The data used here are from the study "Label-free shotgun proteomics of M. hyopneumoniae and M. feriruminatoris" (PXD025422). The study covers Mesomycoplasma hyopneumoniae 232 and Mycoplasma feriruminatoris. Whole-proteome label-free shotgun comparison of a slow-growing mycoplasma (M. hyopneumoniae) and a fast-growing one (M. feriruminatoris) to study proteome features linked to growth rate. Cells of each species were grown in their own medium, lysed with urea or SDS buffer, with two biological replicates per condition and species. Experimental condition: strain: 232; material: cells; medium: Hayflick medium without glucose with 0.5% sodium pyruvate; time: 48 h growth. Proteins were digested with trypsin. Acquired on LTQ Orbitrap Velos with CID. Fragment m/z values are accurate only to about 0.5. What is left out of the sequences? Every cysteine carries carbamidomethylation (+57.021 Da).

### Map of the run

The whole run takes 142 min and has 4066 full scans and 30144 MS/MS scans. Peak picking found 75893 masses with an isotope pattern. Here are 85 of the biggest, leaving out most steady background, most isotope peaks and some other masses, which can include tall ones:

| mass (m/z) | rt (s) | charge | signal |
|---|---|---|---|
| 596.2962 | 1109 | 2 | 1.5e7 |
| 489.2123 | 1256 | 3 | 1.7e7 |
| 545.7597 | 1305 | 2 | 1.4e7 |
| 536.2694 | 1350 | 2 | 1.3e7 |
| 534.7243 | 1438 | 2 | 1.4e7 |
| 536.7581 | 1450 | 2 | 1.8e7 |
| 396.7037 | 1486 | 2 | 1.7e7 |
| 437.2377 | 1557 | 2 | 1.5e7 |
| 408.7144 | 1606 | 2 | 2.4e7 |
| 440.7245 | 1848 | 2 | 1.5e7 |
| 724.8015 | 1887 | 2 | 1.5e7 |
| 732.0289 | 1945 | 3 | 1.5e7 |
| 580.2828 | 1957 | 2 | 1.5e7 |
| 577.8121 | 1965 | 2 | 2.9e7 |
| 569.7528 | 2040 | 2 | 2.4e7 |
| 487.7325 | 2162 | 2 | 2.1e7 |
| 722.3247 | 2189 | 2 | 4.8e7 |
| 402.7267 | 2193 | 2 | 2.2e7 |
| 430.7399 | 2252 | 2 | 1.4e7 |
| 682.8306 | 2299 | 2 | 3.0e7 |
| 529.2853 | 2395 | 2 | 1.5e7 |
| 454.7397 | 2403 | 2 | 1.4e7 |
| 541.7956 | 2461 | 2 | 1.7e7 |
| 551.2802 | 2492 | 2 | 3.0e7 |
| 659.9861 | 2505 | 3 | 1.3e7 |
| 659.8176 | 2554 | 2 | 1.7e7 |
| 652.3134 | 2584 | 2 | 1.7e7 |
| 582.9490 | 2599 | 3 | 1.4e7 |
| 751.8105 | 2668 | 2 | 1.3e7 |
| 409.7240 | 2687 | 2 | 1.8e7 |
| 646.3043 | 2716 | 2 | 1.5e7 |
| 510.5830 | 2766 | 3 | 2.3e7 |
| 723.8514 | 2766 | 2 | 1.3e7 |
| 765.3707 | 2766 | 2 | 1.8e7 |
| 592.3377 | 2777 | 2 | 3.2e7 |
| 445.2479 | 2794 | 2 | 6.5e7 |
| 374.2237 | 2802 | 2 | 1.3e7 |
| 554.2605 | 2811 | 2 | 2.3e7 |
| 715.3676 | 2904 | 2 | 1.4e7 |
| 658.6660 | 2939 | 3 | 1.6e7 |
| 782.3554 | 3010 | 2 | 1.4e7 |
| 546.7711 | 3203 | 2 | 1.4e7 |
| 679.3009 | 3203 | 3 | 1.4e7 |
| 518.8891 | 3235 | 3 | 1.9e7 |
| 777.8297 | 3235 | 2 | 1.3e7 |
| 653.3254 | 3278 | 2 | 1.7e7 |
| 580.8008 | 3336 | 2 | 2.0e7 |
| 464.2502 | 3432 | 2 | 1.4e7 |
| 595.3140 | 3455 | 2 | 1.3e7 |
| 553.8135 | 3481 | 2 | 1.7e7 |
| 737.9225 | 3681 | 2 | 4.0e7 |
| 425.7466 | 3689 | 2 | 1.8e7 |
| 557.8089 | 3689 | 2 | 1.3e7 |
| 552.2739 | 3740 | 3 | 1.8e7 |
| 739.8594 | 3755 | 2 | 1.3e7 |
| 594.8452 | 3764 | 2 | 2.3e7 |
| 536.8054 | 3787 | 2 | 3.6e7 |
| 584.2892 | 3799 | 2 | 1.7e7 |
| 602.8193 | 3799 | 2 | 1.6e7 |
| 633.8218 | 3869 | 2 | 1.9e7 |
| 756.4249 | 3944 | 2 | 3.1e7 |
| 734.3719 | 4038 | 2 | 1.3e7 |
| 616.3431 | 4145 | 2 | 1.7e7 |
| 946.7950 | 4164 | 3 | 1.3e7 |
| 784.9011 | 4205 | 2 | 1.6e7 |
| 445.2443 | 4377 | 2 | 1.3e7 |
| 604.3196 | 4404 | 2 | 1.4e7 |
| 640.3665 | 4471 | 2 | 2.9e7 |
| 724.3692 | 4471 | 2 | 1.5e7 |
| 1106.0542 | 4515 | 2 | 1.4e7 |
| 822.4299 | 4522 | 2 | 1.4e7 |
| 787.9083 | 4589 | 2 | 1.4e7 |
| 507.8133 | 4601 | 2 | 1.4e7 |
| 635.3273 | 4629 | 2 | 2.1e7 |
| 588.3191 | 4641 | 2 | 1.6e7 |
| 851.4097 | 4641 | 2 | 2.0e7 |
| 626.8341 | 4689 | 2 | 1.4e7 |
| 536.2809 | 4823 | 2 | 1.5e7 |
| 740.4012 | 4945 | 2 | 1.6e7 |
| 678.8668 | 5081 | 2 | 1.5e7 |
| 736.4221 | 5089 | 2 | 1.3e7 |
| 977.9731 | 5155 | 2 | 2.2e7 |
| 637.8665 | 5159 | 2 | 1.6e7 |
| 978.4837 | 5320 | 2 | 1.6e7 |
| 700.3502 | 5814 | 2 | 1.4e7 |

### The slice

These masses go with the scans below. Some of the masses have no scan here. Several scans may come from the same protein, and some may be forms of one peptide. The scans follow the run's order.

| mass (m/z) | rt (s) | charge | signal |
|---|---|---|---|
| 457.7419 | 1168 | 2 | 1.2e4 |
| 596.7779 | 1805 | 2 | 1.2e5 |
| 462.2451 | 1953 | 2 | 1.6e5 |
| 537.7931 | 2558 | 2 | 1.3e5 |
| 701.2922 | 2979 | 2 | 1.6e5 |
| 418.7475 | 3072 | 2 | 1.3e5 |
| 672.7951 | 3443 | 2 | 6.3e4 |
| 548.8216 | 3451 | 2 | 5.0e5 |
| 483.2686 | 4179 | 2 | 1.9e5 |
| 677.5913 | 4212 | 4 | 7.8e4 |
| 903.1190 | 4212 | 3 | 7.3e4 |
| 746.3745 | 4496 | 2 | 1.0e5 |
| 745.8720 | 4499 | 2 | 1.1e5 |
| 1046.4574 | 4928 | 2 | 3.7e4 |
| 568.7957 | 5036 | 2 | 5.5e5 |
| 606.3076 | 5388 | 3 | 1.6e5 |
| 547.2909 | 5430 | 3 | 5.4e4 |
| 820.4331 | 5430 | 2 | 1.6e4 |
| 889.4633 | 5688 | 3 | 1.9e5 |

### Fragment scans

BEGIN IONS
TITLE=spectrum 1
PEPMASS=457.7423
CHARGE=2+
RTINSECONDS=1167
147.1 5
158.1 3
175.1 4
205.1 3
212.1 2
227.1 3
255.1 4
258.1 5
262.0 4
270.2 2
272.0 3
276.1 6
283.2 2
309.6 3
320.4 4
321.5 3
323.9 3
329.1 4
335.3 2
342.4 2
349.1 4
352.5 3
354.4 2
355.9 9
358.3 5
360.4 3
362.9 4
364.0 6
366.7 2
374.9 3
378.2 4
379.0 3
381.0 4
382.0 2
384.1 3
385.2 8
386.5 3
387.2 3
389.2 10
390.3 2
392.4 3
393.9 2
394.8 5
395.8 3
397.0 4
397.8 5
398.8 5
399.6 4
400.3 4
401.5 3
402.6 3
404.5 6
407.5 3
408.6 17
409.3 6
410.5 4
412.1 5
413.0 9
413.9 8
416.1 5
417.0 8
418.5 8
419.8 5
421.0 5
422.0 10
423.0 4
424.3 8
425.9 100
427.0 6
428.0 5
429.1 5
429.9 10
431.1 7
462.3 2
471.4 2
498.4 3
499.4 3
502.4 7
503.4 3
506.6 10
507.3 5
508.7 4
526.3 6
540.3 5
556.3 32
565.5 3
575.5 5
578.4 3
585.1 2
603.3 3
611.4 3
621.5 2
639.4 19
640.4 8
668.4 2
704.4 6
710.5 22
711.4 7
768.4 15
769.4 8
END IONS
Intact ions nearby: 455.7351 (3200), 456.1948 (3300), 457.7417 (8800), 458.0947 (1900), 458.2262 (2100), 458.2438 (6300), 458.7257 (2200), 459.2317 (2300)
Labelled peaks: 147.1 (y1), 205.1 (b2), 355.9 (y6++), 389.2 (y3), 390.3 (y3 isotope), 526.3 (b5), 639.4 (y5 or b6), 710.5 (y6), 711.4 (y6 isotope), 768.4 (b7), 769.4 (b7 isotope)
Candidates, best first:
  GM(ox)AHIIEK | firm, 99%

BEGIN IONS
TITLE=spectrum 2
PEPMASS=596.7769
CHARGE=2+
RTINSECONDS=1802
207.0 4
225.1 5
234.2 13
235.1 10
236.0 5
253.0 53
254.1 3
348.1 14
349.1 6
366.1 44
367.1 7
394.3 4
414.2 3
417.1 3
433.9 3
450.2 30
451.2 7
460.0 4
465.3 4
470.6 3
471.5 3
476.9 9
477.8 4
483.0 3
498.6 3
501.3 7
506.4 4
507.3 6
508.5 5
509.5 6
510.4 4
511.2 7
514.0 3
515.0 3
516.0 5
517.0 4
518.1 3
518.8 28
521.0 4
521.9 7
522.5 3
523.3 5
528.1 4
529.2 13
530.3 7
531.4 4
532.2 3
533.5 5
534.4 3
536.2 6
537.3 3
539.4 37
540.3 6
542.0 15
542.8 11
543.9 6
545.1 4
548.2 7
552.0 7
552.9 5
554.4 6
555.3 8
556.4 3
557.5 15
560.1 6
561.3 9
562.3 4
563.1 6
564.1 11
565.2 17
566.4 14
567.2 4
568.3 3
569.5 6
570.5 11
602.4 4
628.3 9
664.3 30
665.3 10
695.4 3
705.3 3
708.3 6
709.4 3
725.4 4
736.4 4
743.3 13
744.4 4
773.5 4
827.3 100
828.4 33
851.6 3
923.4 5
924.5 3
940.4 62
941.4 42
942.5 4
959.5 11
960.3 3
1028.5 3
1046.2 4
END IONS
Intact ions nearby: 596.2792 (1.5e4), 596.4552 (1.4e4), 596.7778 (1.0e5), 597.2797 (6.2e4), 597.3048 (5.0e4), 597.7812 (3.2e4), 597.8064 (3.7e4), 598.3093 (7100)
Labelled peaks: 225.1 (a2), 234.2 (y2), 253.0 (b2), 348.1 (b3-H2O), 366.1 (b3), 367.1 (b3 isotope), 450.2 (y4), 451.2 (y4 isotope), 501.3 (a4), 511.2 (b4-H2O), 529.2 (b4), 539.4 (y9++), 548.2 (y5-NH3), 565.2 (y5), 628.3 (b5), 664.3 (y6), 665.3 (y6 isotope), 725.4 (b6-H2O), 743.3 (b6), 744.4 (b6 isotope), 827.3 (y7), 828.4 (y7 isotope), 940.4 (y8), 941.4 (y8 isotope), 959.5 (b8), 960.3 (b8 isotope), 1028.5 (b9-H2O)
Candidates, best first:
  DHLYVDSESK | firm, 99%

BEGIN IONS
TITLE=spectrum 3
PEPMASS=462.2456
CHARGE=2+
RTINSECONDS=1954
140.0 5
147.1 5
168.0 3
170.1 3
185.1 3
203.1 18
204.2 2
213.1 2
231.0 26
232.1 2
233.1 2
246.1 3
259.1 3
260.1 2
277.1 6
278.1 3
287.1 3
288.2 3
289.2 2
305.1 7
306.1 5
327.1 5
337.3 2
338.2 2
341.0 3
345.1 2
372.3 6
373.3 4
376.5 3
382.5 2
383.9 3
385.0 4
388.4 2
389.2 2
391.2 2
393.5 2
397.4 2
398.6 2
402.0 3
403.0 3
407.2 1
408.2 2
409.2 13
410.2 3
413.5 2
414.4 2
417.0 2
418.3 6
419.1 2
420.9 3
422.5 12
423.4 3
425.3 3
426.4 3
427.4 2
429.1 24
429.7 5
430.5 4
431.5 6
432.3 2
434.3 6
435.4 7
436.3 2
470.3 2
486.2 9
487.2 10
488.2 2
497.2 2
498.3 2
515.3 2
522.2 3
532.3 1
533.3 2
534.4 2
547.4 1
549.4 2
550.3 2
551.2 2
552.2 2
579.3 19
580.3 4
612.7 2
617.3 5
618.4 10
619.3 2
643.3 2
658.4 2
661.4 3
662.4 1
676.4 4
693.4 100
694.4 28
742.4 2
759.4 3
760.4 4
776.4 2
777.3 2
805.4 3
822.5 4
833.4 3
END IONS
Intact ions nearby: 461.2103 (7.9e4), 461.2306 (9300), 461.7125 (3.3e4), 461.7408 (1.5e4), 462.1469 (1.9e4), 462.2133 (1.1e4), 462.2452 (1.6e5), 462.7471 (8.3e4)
Labelled peaks: 147.1 (y1), 203.1 (a2), 231.0 (b2), 246.1 (y2), 327.1 (b3-H2O), 345.1 (b3), 409.2 (y3), 410.2 (y3 isotope), 487.2 (a5), 515.3 (b5), 522.2 (y4), 579.3 (y5), 580.3 (y5 isotope), 676.4 (y6-NH3), 693.4 (y6), 694.4 (y6 isotope), 759.4 (b7-H2O), 760.4 (b7-NH3), 777.3 (b7), 822.5 (y7)
Candidates, best first:
  TENGIYVK | firm, 99%

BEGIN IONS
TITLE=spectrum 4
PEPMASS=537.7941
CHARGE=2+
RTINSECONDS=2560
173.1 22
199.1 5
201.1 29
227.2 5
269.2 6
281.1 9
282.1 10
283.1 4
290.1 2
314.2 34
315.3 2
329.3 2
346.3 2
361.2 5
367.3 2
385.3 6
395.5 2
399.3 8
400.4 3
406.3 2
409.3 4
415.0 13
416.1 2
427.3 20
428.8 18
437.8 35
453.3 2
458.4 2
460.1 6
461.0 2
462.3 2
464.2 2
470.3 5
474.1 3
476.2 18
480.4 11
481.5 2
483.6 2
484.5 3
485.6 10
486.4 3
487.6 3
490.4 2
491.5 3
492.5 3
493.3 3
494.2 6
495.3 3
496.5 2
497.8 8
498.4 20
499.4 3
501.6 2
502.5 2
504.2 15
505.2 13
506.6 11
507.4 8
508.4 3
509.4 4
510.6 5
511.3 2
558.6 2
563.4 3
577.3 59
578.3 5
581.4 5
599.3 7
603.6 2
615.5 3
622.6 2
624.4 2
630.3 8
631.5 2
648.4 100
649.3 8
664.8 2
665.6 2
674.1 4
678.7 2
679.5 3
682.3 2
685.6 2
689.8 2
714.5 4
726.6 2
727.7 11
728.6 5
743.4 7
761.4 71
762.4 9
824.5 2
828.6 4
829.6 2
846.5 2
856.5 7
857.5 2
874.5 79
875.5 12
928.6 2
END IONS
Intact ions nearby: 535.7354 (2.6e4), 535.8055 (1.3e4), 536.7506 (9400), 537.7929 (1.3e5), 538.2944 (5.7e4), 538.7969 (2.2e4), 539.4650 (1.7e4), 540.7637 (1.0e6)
Labelled peaks: 173.1 (a2), 201.1 (b2), 290.1 (y2), 314.2 (b3), 361.2 (y3), 399.3 (a4), 409.3 (b4-H2O), 427.3 (b4), 428.8 (y8-H2O++), 437.8 (y8++), 476.2 (y4), 480.4 (b5-H2O), 481.5 (b5-H2O isotope), 498.4 (b5), 499.4 (b5 isotope), 577.3 (y5), 578.3 (y5 isotope), 581.4 (b6-H2O), 599.3 (b6), 630.3 (y6-H2O), 631.5 (y6-H2O isotope), 648.4 (y6), 649.3 (y6 isotope), 714.5 (b7), 743.4 (y7-H2O), 761.4 (y7), 762.4 (y7 isotope), 856.5 (y8-H2O), 874.5 (y8), 875.5 (y8 isotope)
Candidates, best first:
  TVIIATDADR | firm, 99%

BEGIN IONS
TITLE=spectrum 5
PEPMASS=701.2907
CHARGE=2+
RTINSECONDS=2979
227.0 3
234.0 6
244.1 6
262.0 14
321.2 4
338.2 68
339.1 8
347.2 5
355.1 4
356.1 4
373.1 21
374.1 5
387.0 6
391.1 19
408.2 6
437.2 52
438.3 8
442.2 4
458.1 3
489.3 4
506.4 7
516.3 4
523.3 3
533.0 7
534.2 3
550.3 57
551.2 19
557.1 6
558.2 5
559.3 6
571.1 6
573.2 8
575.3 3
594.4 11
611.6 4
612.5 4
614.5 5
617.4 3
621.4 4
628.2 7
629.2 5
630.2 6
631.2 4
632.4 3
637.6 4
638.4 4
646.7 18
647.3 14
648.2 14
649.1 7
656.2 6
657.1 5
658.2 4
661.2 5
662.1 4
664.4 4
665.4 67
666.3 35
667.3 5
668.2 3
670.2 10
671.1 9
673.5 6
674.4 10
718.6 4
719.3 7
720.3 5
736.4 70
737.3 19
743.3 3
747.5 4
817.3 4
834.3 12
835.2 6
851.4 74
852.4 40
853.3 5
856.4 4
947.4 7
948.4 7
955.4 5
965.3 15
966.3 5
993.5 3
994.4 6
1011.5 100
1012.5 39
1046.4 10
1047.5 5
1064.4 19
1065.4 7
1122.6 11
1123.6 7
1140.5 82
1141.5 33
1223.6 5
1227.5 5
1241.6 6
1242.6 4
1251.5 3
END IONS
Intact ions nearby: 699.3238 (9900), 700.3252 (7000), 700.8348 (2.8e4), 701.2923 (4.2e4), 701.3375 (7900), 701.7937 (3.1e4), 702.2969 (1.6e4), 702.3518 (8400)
Labelled peaks: 234.0 (a2), 244.1 (b2-H2O), 262.0 (b2), 321.2 (y2-NH3), 338.2 (y2), 373.1 (b3-H2O), 374.1 (b3-H2O isotope), 391.1 (b3), 437.2 (y3), 438.3 (y3 isotope), 550.3 (y4), 647.3 (y5-H2O), 665.4 (y5), 736.4 (y6), 737.3 (y6 isotope), 834.3 (b7-H2O), 835.2 (b7-H2O isotope), 851.4 (y7), 852.4 (y7 isotope), 947.4 (b8-H2O), 965.3 (b8), 966.3 (b8 isotope), 993.5 (y8-H2O), 994.4 (y8-NH3), 1011.5 (y8), 1012.5 (y8 isotope), 1046.4 (b9-H2O), 1047.5 (b9-H2O isotope), 1064.4 (b9), 1065.4 (b9 isotope), 1122.6 (y9-H2O), 1140.5 (y9), 1141.5 (y9 isotope), 1223.6 (y10-H2O), 1227.5 (b10), 1241.6 (y10), 1242.6 (y10 isotope)
Candidates, best first:
  CTECDADLVYR | firm, 99%

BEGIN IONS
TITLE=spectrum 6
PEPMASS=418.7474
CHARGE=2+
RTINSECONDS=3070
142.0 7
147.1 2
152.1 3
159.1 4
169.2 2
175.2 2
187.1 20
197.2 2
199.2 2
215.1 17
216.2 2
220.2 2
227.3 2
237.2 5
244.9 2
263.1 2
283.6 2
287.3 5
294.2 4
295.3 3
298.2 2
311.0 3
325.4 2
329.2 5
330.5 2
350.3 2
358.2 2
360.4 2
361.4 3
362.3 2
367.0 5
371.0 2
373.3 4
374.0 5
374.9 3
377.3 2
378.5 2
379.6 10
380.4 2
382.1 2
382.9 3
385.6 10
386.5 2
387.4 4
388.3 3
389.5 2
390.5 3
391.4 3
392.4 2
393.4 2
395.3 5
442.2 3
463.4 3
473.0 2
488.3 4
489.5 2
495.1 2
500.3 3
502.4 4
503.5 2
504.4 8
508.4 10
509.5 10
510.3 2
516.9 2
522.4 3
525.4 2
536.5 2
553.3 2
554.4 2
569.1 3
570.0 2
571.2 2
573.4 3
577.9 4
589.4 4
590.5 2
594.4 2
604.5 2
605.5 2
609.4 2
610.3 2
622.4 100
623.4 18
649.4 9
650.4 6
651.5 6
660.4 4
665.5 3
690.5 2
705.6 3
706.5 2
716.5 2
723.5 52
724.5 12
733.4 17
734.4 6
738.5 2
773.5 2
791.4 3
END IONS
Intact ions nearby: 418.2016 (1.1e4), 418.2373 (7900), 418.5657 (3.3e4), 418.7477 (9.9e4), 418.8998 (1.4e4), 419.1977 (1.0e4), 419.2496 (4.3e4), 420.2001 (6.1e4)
Labelled peaks: 147.1 (y1), 187.1 (a2), 215.1 (b2), 294.2 (y2), 329.2 (b3), 395.3 (y3), 442.2 (b4), 508.4 (y4), 525.4 (b5-H2O), 622.4 (y5), 623.4 (y5 isotope), 723.5 (y6), 724.5 (y6 isotope)
Candidates, best first:
  ITNLTFK | good, 95%

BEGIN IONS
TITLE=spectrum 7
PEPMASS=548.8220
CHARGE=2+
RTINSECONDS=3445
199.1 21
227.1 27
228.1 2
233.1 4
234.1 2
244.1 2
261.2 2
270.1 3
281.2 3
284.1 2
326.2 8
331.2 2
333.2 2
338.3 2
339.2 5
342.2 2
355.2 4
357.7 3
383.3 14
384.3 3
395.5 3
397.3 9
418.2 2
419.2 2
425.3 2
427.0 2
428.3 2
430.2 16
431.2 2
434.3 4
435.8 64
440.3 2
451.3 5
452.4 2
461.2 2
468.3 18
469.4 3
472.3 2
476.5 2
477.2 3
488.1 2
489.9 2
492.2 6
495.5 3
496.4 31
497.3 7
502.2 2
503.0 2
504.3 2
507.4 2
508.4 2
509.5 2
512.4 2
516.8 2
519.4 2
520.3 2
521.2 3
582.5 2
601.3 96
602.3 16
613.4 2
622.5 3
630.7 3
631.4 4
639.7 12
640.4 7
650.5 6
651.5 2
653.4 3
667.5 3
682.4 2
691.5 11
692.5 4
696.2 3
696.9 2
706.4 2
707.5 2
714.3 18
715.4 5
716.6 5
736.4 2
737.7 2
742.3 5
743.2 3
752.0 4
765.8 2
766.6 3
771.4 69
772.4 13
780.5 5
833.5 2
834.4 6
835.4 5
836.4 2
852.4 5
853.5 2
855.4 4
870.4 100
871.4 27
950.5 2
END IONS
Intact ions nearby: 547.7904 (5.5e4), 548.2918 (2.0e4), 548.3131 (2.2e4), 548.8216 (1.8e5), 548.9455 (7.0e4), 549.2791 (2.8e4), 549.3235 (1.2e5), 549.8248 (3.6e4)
Labelled peaks: 199.1 (a2), 227.1 (b2), 326.2 (b3), 355.2 (a4), 383.3 (b4), 384.3 (b4 isotope), 430.2 (y4), 431.2 (y4 isotope), 435.8 (y9++), 468.3 (a5), 496.4 (b5), 497.3 (b5 isotope), 601.3 (y6), 602.3 (y6 isotope), 667.5 (b7), 714.3 (y7), 715.4 (y7 isotope), 771.4 (y8), 772.4 (y8 isotope), 852.4 (y9-H2O), 870.4 (y9), 871.4 (y9 isotope), 950.5 (b10)
Candidates, best first:
  LIVGLGNPGEK | firm, 99%

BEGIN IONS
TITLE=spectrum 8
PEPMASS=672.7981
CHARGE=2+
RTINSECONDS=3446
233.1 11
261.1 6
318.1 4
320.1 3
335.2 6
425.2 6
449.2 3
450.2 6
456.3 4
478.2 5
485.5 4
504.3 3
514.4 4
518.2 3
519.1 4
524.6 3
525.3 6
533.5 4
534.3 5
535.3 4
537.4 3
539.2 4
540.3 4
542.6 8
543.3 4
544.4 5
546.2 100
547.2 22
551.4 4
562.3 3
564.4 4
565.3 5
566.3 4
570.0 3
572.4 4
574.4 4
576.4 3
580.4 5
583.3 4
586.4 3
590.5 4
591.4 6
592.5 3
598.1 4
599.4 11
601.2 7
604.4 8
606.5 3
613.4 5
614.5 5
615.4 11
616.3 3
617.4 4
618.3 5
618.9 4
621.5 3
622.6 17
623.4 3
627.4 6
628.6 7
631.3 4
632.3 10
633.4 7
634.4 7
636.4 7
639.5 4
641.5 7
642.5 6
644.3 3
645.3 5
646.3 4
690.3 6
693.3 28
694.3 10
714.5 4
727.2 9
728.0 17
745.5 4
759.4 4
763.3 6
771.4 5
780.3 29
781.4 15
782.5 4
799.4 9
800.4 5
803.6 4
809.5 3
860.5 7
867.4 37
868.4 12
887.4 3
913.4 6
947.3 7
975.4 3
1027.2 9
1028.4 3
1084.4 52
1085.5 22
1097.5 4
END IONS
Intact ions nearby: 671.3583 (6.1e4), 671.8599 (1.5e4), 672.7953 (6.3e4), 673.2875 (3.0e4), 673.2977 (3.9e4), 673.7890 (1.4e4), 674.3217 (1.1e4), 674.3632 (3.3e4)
Labelled peaks: 233.1 (a2), 261.1 (b2), 335.2 (y2), 449.2 (y3), 450.2 (a4), 478.2 (b4), 542.6 (y9++), 546.2 (y4), 599.4 (y10++), 693.3 (y5), 694.3 (y5 isotope), 763.3 (y6-NH3), 780.3 (y6), 799.4 (b7), 800.4 (b7 isotope), 867.4 (y7), 868.4 (y7 isotope), 1084.4 (y9), 1085.5 (y9 isotope)
Candidates, best first:
  FIGCSSFPNCR | firm, 99%

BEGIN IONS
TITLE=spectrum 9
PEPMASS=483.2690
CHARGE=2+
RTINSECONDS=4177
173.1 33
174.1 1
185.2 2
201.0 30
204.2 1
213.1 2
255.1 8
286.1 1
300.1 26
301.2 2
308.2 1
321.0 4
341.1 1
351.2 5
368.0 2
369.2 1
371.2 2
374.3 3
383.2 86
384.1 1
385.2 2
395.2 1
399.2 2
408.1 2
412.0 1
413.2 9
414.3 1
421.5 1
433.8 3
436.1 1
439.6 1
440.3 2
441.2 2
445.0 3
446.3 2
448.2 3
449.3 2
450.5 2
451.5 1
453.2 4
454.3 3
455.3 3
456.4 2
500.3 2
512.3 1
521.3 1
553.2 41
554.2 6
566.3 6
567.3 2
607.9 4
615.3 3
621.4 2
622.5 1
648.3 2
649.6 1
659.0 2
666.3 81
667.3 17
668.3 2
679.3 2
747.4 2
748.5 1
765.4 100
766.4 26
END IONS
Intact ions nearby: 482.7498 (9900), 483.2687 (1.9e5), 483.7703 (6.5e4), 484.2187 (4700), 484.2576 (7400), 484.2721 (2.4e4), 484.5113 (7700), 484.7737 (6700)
Labelled peaks: 173.1 (a2), 201.0 (b2), 300.1 (b3), 351.2 (y3), 383.2 (y7++), 413.2 (b4), 414.3 (b4 isotope), 448.2 (y4-H2O), 500.3 (b5), 553.2 (y5), 554.2 (y5 isotope), 615.3 (b6), 666.3 (y6), 667.3 (y6 isotope), 747.4 (y7-H2O), 748.5 (y7-H2O isotope), 765.4 (y7), 766.4 (y7 isotope)
Candidates, best first:
  SLVLSDFGK | firm, 99%

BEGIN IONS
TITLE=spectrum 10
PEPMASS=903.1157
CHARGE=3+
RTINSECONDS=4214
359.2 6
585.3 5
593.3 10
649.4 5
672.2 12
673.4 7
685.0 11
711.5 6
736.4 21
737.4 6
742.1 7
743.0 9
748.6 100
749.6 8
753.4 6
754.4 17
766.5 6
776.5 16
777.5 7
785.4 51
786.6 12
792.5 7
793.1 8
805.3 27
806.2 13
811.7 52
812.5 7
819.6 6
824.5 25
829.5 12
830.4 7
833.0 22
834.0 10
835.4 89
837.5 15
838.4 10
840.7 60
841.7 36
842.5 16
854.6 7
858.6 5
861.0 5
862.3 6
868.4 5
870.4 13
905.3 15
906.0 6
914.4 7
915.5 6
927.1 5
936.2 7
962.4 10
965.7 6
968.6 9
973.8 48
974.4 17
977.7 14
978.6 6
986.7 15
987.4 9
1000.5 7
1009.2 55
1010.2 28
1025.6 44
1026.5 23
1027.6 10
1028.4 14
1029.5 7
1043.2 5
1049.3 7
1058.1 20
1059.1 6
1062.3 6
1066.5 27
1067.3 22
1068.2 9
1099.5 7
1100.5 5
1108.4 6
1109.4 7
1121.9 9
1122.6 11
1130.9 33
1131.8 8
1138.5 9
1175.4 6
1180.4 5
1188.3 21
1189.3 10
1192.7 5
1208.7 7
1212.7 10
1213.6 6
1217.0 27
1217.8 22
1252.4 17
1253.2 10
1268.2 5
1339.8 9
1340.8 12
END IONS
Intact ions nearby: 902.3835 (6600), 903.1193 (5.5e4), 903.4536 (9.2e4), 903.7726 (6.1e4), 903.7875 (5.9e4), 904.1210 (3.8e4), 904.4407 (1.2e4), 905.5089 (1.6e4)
Labelled peaks: 359.2 (y3), 585.3 (y5), 672.2 (y6), 685.0 (b13++), 748.6 (y13++), 754.4 (y20+++), 785.4 (y7), 786.6 (y7 isotope), 805.3 (y14++), 811.7 (y22+++), 835.4 (y23+++), 840.7 (y15++), 905.3 (y16++), 914.4 (y8), 962.4 (b18++), 973.8 (y17++), 1009.2 (y18++), 1028.4 (b10), 1029.5 (b10 isotope), 1062.3 (b20++), 1066.5 (y19++), 1099.5 (b11), 1100.5 (b11 isotope), 1130.9 (y20++), 1188.3 (y21++), 1212.7 (b12), 1213.6 (b12 isotope), 1217.0 (y22++), 1252.4 (y23++), 1339.8 (y12)
Candidates, best first:
  GFAGDQDAHEAIRPTNLELSPELAR | firm, 99%

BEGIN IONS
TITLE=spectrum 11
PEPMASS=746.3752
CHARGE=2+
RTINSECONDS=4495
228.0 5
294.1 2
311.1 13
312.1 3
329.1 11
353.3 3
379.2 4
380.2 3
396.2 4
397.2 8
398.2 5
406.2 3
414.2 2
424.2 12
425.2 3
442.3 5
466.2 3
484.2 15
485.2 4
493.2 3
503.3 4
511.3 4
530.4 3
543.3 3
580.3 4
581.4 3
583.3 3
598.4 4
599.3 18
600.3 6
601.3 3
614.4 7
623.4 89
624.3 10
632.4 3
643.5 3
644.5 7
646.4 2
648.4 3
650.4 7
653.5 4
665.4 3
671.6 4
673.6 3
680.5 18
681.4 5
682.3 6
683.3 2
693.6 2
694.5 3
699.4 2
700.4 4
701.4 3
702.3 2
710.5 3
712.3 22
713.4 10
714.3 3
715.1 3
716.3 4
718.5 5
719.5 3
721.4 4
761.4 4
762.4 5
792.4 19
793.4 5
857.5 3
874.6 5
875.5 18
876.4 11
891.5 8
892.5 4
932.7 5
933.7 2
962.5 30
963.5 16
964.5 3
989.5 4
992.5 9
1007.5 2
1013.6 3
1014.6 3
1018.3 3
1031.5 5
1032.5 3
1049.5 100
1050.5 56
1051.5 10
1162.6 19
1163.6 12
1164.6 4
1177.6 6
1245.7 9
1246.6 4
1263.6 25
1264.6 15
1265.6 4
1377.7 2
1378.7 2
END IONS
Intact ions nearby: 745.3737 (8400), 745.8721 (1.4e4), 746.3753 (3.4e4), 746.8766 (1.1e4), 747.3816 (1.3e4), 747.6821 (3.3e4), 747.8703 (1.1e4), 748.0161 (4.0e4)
Labelled peaks: 228.0 (b2), 311.1 (b3-H2O), 329.1 (b3), 379.2 (y3-H2O), 397.2 (y3), 414.2 (a4), 424.2 (b4-H2O), 442.3 (b4), 466.2 (y4-H2O), 484.2 (y4), 485.2 (y4 isotope), 511.3 (b5-H2O), 598.4 (b6-H2O), 599.3 (y5), 600.3 (y5 isotope), 623.4 (y11-H2O++), 680.5 (y12-H2O++), 712.3 (y6), 713.4 (y6 isotope), 761.4 (b7-H2O), 762.4 (b7-NH3), 857.5 (y7-H2O), 874.6 (b8-H2O), 875.5 (y7), 876.4 (y7 isotope), 892.5 (b8), 962.5 (y8), 963.5 (y8 isotope), 989.5 (b9-H2O), 1007.5 (b9), 1031.5 (y9-H2O), 1049.5 (y9), 1050.5 (y9 isotope), 1162.6 (y10), 1245.7 (y11-H2O), 1263.6 (y11), 1264.6 (y11 isotope), 1377.7 (y12), 1378.7 (y12 isotope)
Candidates, best first:
  INTISSYLDSSYK as its M+1 isotope | firm, 99%

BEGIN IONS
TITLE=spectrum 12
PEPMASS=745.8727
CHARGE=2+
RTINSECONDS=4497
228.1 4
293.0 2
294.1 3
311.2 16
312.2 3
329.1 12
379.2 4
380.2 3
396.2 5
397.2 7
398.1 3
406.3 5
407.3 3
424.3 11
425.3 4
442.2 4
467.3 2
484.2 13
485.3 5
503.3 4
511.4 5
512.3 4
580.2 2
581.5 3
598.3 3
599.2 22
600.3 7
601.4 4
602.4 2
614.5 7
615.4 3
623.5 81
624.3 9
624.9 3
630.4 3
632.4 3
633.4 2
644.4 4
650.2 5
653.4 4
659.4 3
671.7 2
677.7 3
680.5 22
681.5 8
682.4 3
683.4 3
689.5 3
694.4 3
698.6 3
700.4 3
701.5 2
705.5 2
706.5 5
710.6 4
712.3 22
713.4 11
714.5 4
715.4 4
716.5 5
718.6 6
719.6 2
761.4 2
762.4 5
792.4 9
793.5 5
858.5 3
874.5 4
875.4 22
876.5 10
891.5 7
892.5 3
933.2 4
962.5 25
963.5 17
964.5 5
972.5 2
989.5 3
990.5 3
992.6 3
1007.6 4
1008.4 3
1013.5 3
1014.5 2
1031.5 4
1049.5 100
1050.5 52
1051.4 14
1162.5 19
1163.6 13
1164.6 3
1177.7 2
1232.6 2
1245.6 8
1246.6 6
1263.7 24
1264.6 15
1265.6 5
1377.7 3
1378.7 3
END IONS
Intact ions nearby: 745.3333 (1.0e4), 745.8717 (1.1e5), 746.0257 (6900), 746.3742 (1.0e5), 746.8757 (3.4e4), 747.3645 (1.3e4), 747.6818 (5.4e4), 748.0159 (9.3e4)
Labelled peaks: 228.1 (b2), 311.2 (b3-H2O), 329.1 (b3), 379.2 (y3-H2O), 397.2 (y3), 424.3 (b4-H2O), 442.2 (b4), 467.3 (y4-NH3), 484.2 (y4), 485.3 (y4 isotope), 598.3 (b6-H2O), 599.2 (y5), 600.3 (y5 isotope), 623.5 (y11-H2O++), 680.5 (y12-H2O++), 694.4 (y6-H2O), 712.3 (y6), 713.4 (y6 isotope), 761.4 (b7-H2O), 762.4 (b7-NH3), 874.5 (b8-H2O), 875.4 (y7), 876.5 (y7 isotope), 962.5 (y8), 963.5 (y8 isotope), 989.5 (b9-H2O), 1007.6 (b9), 1008.4 (b9 isotope), 1031.5 (y9-H2O), 1049.5 (y9), 1050.5 (y9 isotope), 1162.5 (y10), 1163.6 (y10 isotope), 1245.6 (y11-H2O), 1263.7 (y11), 1264.6 (y11 isotope), 1377.7 (y12), 1378.7 (y12 isotope)
Candidates, best first:
  INTISSYLDSSYK | firm, 99%

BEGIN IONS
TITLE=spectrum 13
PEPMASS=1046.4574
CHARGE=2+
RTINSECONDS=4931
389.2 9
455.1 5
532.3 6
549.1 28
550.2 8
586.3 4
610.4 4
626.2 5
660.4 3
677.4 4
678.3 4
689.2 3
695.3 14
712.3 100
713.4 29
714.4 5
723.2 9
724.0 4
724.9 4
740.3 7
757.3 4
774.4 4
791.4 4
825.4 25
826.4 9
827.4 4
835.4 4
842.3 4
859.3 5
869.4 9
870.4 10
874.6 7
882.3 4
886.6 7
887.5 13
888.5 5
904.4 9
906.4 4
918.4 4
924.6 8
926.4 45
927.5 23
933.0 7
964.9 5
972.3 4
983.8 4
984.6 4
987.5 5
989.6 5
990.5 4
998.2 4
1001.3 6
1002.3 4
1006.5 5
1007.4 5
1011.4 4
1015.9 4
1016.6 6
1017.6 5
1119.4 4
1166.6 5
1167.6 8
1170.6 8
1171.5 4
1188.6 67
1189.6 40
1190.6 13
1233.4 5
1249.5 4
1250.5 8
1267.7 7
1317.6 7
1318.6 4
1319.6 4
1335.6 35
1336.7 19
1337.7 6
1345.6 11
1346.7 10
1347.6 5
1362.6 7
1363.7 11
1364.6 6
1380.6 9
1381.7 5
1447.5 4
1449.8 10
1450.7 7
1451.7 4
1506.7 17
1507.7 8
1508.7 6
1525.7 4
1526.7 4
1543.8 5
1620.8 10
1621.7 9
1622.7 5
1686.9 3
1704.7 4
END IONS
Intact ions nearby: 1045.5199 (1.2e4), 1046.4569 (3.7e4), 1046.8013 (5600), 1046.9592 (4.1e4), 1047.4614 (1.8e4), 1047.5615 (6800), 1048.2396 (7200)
Labelled peaks: 389.2 (y3), 532.3 (y4-NH3), 549.1 (y4), 550.2 (y4 isotope), 586.3 (b5), 626.2 (b6-NH3), 695.3 (y5-NH3), 712.3 (y5), 713.4 (y5 isotope), 740.3 (b7-NH3), 757.3 (b7), 825.4 (y6), 826.4 (y6 isotope), 904.4 (b8), 926.4 (y7), 927.5 (y7 isotope), 933.0 (y15++), 1166.6 (b10), 1170.6 (y9-H2O), 1188.6 (y9), 1189.6 (y9 isotope), 1249.5 (b11-H2O), 1250.5 (b11-NH3), 1267.7 (b11), 1317.6 (y10-H2O), 1335.6 (y10), 1336.7 (y10 isotope), 1362.6 (b12-H2O), 1380.6 (b12), 1381.7 (b12 isotope), 1449.8 (y11), 1450.7 (y11 isotope), 1506.7 (y12), 1507.7 (y12 isotope), 1525.7 (b13-H2O), 1543.8 (b13), 1620.8 (y13), 1621.7 (y13 isotope)
Candidates, best first:
  INDENGNFFDTIYCNQK | firm, 98%

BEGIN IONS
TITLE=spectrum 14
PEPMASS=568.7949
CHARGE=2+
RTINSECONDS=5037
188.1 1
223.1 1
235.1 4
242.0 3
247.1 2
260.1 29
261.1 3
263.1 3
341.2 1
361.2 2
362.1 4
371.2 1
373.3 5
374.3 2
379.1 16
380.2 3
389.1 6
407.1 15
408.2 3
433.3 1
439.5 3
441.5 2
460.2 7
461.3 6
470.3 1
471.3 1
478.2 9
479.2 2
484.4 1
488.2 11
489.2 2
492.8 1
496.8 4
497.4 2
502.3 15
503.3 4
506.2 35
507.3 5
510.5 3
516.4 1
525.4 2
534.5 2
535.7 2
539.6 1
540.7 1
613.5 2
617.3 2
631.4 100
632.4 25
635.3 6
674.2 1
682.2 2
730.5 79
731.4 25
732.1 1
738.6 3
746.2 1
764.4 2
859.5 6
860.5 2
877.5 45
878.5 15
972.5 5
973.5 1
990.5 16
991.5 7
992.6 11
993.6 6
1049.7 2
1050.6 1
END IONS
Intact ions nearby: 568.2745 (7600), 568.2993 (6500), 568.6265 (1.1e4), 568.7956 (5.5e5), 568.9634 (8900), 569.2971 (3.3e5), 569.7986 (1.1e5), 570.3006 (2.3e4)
Labelled peaks: 242.0 (b3-H2O), 260.1 (b3), 373.3 (y3), 374.3 (y3 isotope), 379.1 (a4), 389.1 (b4-H2O), 407.1 (b4), 408.2 (b4 isotope), 478.2 (a5), 488.2 (b5-H2O), 489.2 (b5-H2O isotope), 496.8 (y8++), 502.3 (y4), 503.3 (y4 isotope), 506.2 (b5), 507.3 (b5 isotope), 525.4 (y9++), 617.3 (b6-H2O), 631.4 (y5), 632.4 (y5 isotope), 635.3 (b6), 730.5 (y6), 731.4 (y6 isotope), 764.4 (b7), 877.5 (y7), 878.5 (y7 isotope), 972.5 (b9-H2O), 973.5 (b9-H2O isotope), 990.5 (b9), 991.5 (b9 isotope), 992.6 (y8), 993.6 (y8 isotope)
Candidates, best first:
  SGDFVEELIK | firm, 99%

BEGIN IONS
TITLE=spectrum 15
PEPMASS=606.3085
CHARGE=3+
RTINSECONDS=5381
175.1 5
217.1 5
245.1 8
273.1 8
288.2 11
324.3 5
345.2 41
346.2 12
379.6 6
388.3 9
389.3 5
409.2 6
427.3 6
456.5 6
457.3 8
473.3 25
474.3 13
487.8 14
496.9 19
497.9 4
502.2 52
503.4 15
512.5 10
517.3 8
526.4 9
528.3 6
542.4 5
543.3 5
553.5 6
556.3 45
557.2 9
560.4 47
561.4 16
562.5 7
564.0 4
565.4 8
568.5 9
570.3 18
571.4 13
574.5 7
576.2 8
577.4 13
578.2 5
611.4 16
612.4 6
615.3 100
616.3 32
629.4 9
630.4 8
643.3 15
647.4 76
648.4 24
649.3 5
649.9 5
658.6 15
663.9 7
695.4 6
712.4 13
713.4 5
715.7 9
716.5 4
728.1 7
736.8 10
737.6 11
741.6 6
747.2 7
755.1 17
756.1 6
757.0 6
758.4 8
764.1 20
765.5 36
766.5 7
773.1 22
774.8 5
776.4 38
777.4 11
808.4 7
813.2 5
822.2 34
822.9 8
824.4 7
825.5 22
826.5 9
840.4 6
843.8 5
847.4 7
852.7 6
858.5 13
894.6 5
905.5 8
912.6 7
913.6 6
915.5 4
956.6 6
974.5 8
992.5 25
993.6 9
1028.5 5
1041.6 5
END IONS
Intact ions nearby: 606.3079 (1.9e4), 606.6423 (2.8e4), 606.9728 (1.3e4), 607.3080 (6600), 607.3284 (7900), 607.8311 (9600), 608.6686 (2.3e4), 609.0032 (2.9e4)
Labelled peaks: none
Candidates, best first: no confident match

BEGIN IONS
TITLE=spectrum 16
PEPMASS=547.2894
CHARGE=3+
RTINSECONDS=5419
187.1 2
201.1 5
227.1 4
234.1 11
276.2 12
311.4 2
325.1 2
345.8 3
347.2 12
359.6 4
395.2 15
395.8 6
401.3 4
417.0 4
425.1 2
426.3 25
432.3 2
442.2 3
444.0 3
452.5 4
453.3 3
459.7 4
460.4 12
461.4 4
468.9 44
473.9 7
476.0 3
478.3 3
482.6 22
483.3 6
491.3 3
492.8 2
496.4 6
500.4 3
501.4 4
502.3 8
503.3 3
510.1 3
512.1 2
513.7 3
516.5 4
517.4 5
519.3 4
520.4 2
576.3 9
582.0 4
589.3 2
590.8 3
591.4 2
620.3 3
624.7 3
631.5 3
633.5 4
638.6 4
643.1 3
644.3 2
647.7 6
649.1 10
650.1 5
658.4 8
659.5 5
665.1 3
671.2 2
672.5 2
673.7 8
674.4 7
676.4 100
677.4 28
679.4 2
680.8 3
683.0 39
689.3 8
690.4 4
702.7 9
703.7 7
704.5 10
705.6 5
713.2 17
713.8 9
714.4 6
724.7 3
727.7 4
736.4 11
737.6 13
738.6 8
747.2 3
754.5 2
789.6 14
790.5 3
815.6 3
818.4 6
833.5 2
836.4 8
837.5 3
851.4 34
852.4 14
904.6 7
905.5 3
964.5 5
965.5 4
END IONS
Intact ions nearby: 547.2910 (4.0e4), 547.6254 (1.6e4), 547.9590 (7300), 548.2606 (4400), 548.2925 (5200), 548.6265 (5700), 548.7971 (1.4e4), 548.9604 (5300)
Labelled peaks: 234.1 (y2), 276.2 (b2), 347.2 (y3), 395.2 (y7++), 426.3 (b7++), 460.4 (y4), 461.4 (y4 isotope), 482.6 (b8++), 502.3 (b4), 503.3 (b4 isotope), 658.4 (y6-H2O), 676.4 (y6), 677.4 (y6 isotope), 683.0 (y12++), 736.4 (b6), 789.6 (y7), 790.5 (y7 isotope), 851.4 (b7), 852.4 (b7 isotope), 904.6 (y8), 905.5 (y8 isotope), 964.5 (b8)
Candidates, best first:
  FKPEFSDIESLISK | firm, 99%

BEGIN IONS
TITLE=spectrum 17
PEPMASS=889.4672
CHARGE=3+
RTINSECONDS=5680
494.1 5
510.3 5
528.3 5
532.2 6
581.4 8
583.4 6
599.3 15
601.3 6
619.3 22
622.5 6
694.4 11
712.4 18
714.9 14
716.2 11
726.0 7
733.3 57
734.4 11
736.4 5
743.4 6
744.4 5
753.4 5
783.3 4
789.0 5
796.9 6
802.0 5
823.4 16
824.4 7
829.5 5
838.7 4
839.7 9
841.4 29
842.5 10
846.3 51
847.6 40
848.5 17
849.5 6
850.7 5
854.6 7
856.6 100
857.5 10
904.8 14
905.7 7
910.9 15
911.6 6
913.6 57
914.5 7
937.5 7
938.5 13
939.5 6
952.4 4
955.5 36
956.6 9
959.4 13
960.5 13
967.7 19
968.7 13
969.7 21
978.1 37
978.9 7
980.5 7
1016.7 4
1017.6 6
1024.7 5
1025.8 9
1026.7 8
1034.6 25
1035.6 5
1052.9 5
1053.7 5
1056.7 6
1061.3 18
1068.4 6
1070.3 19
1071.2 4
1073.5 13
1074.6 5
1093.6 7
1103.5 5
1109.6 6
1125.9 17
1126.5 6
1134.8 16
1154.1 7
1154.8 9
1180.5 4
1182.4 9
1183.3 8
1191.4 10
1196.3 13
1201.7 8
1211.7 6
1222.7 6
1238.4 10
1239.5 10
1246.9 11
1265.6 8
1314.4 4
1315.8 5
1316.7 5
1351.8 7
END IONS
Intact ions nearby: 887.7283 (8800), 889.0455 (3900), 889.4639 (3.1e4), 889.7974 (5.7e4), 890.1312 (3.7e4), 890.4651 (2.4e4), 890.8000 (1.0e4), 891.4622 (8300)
Labelled peaks: 510.3 (b5-H2O), 528.3 (b5), 532.2 (y4), 599.3 (b6), 619.3 (y5), 694.4 (b7-H2O), 712.4 (b7), 714.9 (y12++), 733.3 (y6), 734.4 (y6 isotope), 823.4 (b8-H2O), 824.4 (b8-H2O isotope), 841.4 (b8), 842.5 (b8 isotope), 846.3 (y7), 856.6 (y15++), 910.9 (b17++), 913.6 (y16++), 938.5 (b9-NH3), 939.5 (b9-NH3 isotope), 955.5 (b9), 956.6 (b9 isotope), 959.4 (y8), 967.7 (b18++), 978.1 (y17++), 1034.6 (y18++), 1070.3 (y19++), 1073.5 (y9), 1074.6 (y9 isotope), 1109.6 (b11), 1134.8 (y20++), 1191.4 (y21++), 1196.3 (b22++), 1201.7 (y10), 1246.9 (b23++)
Candidates, best first:
  TAILEALENPGELNQNLINSQQTR | firm, 99%

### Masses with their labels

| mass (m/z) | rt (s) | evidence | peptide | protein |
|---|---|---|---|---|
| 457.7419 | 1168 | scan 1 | GM(ox)AHIIEK | pth |
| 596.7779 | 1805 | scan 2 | DHLYVDSESK | topA |
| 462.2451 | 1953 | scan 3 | TENGIYVK | pth |
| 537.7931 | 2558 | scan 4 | TVIIATDADR | topA |
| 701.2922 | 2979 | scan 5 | CTECDADLVYR | topA |
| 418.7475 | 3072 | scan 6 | ITNLTFK | topA |
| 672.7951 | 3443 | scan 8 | FIGCSSFPNCR | topA |
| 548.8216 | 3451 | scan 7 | LIVGLGNPGEK | pth |
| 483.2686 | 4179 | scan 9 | SLVLSDFGK | topA |
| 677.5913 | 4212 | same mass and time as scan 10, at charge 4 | GFAGDQDAHEAIRPTNLELSPELAR | topA |
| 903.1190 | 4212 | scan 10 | GFAGDQDAHEAIRPTNLELSPELAR | topA |
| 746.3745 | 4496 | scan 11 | INTISSYLDSSYK as its M+1 isotope | topA |
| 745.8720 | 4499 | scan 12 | INTISSYLDSSYK | topA |
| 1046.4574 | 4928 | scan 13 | INDENGNFFDTIYCNQK | topA |
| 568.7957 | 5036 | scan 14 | SGDFVEELIK | pth |
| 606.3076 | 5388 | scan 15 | no label | - |
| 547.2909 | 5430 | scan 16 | FKPEFSDIESLISK | topA |
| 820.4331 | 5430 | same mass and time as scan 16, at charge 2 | FKPEFSDIESLISK | topA |
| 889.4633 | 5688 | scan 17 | TAILEALENPGELNQNLINSQQTR | topA |

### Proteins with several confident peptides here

- Scans 1, 3, 7 and 14: 4 peptides of Peptidyl-tRNA hydrolase (pth, Q601M5, Mesomycoplasma hyopneumoniae). These scans cover residues 3-13, 41-48, 64-73 and 109-116 of its 184 residues.
- Scans 2, 4, 5, 6, 8, 9, 10, 11, 12, 13, 16 and 17: 11 peptides of DNA topoisomerase 1 (topA, Q601V4, Mesomycoplasma hyopneumoniae). These scans cover residues 13-25, 77-86, 116-139, 200-216, 333-357, 389-395, 426-439, 493-511, 582-592 and 601-611 of its 636 residues.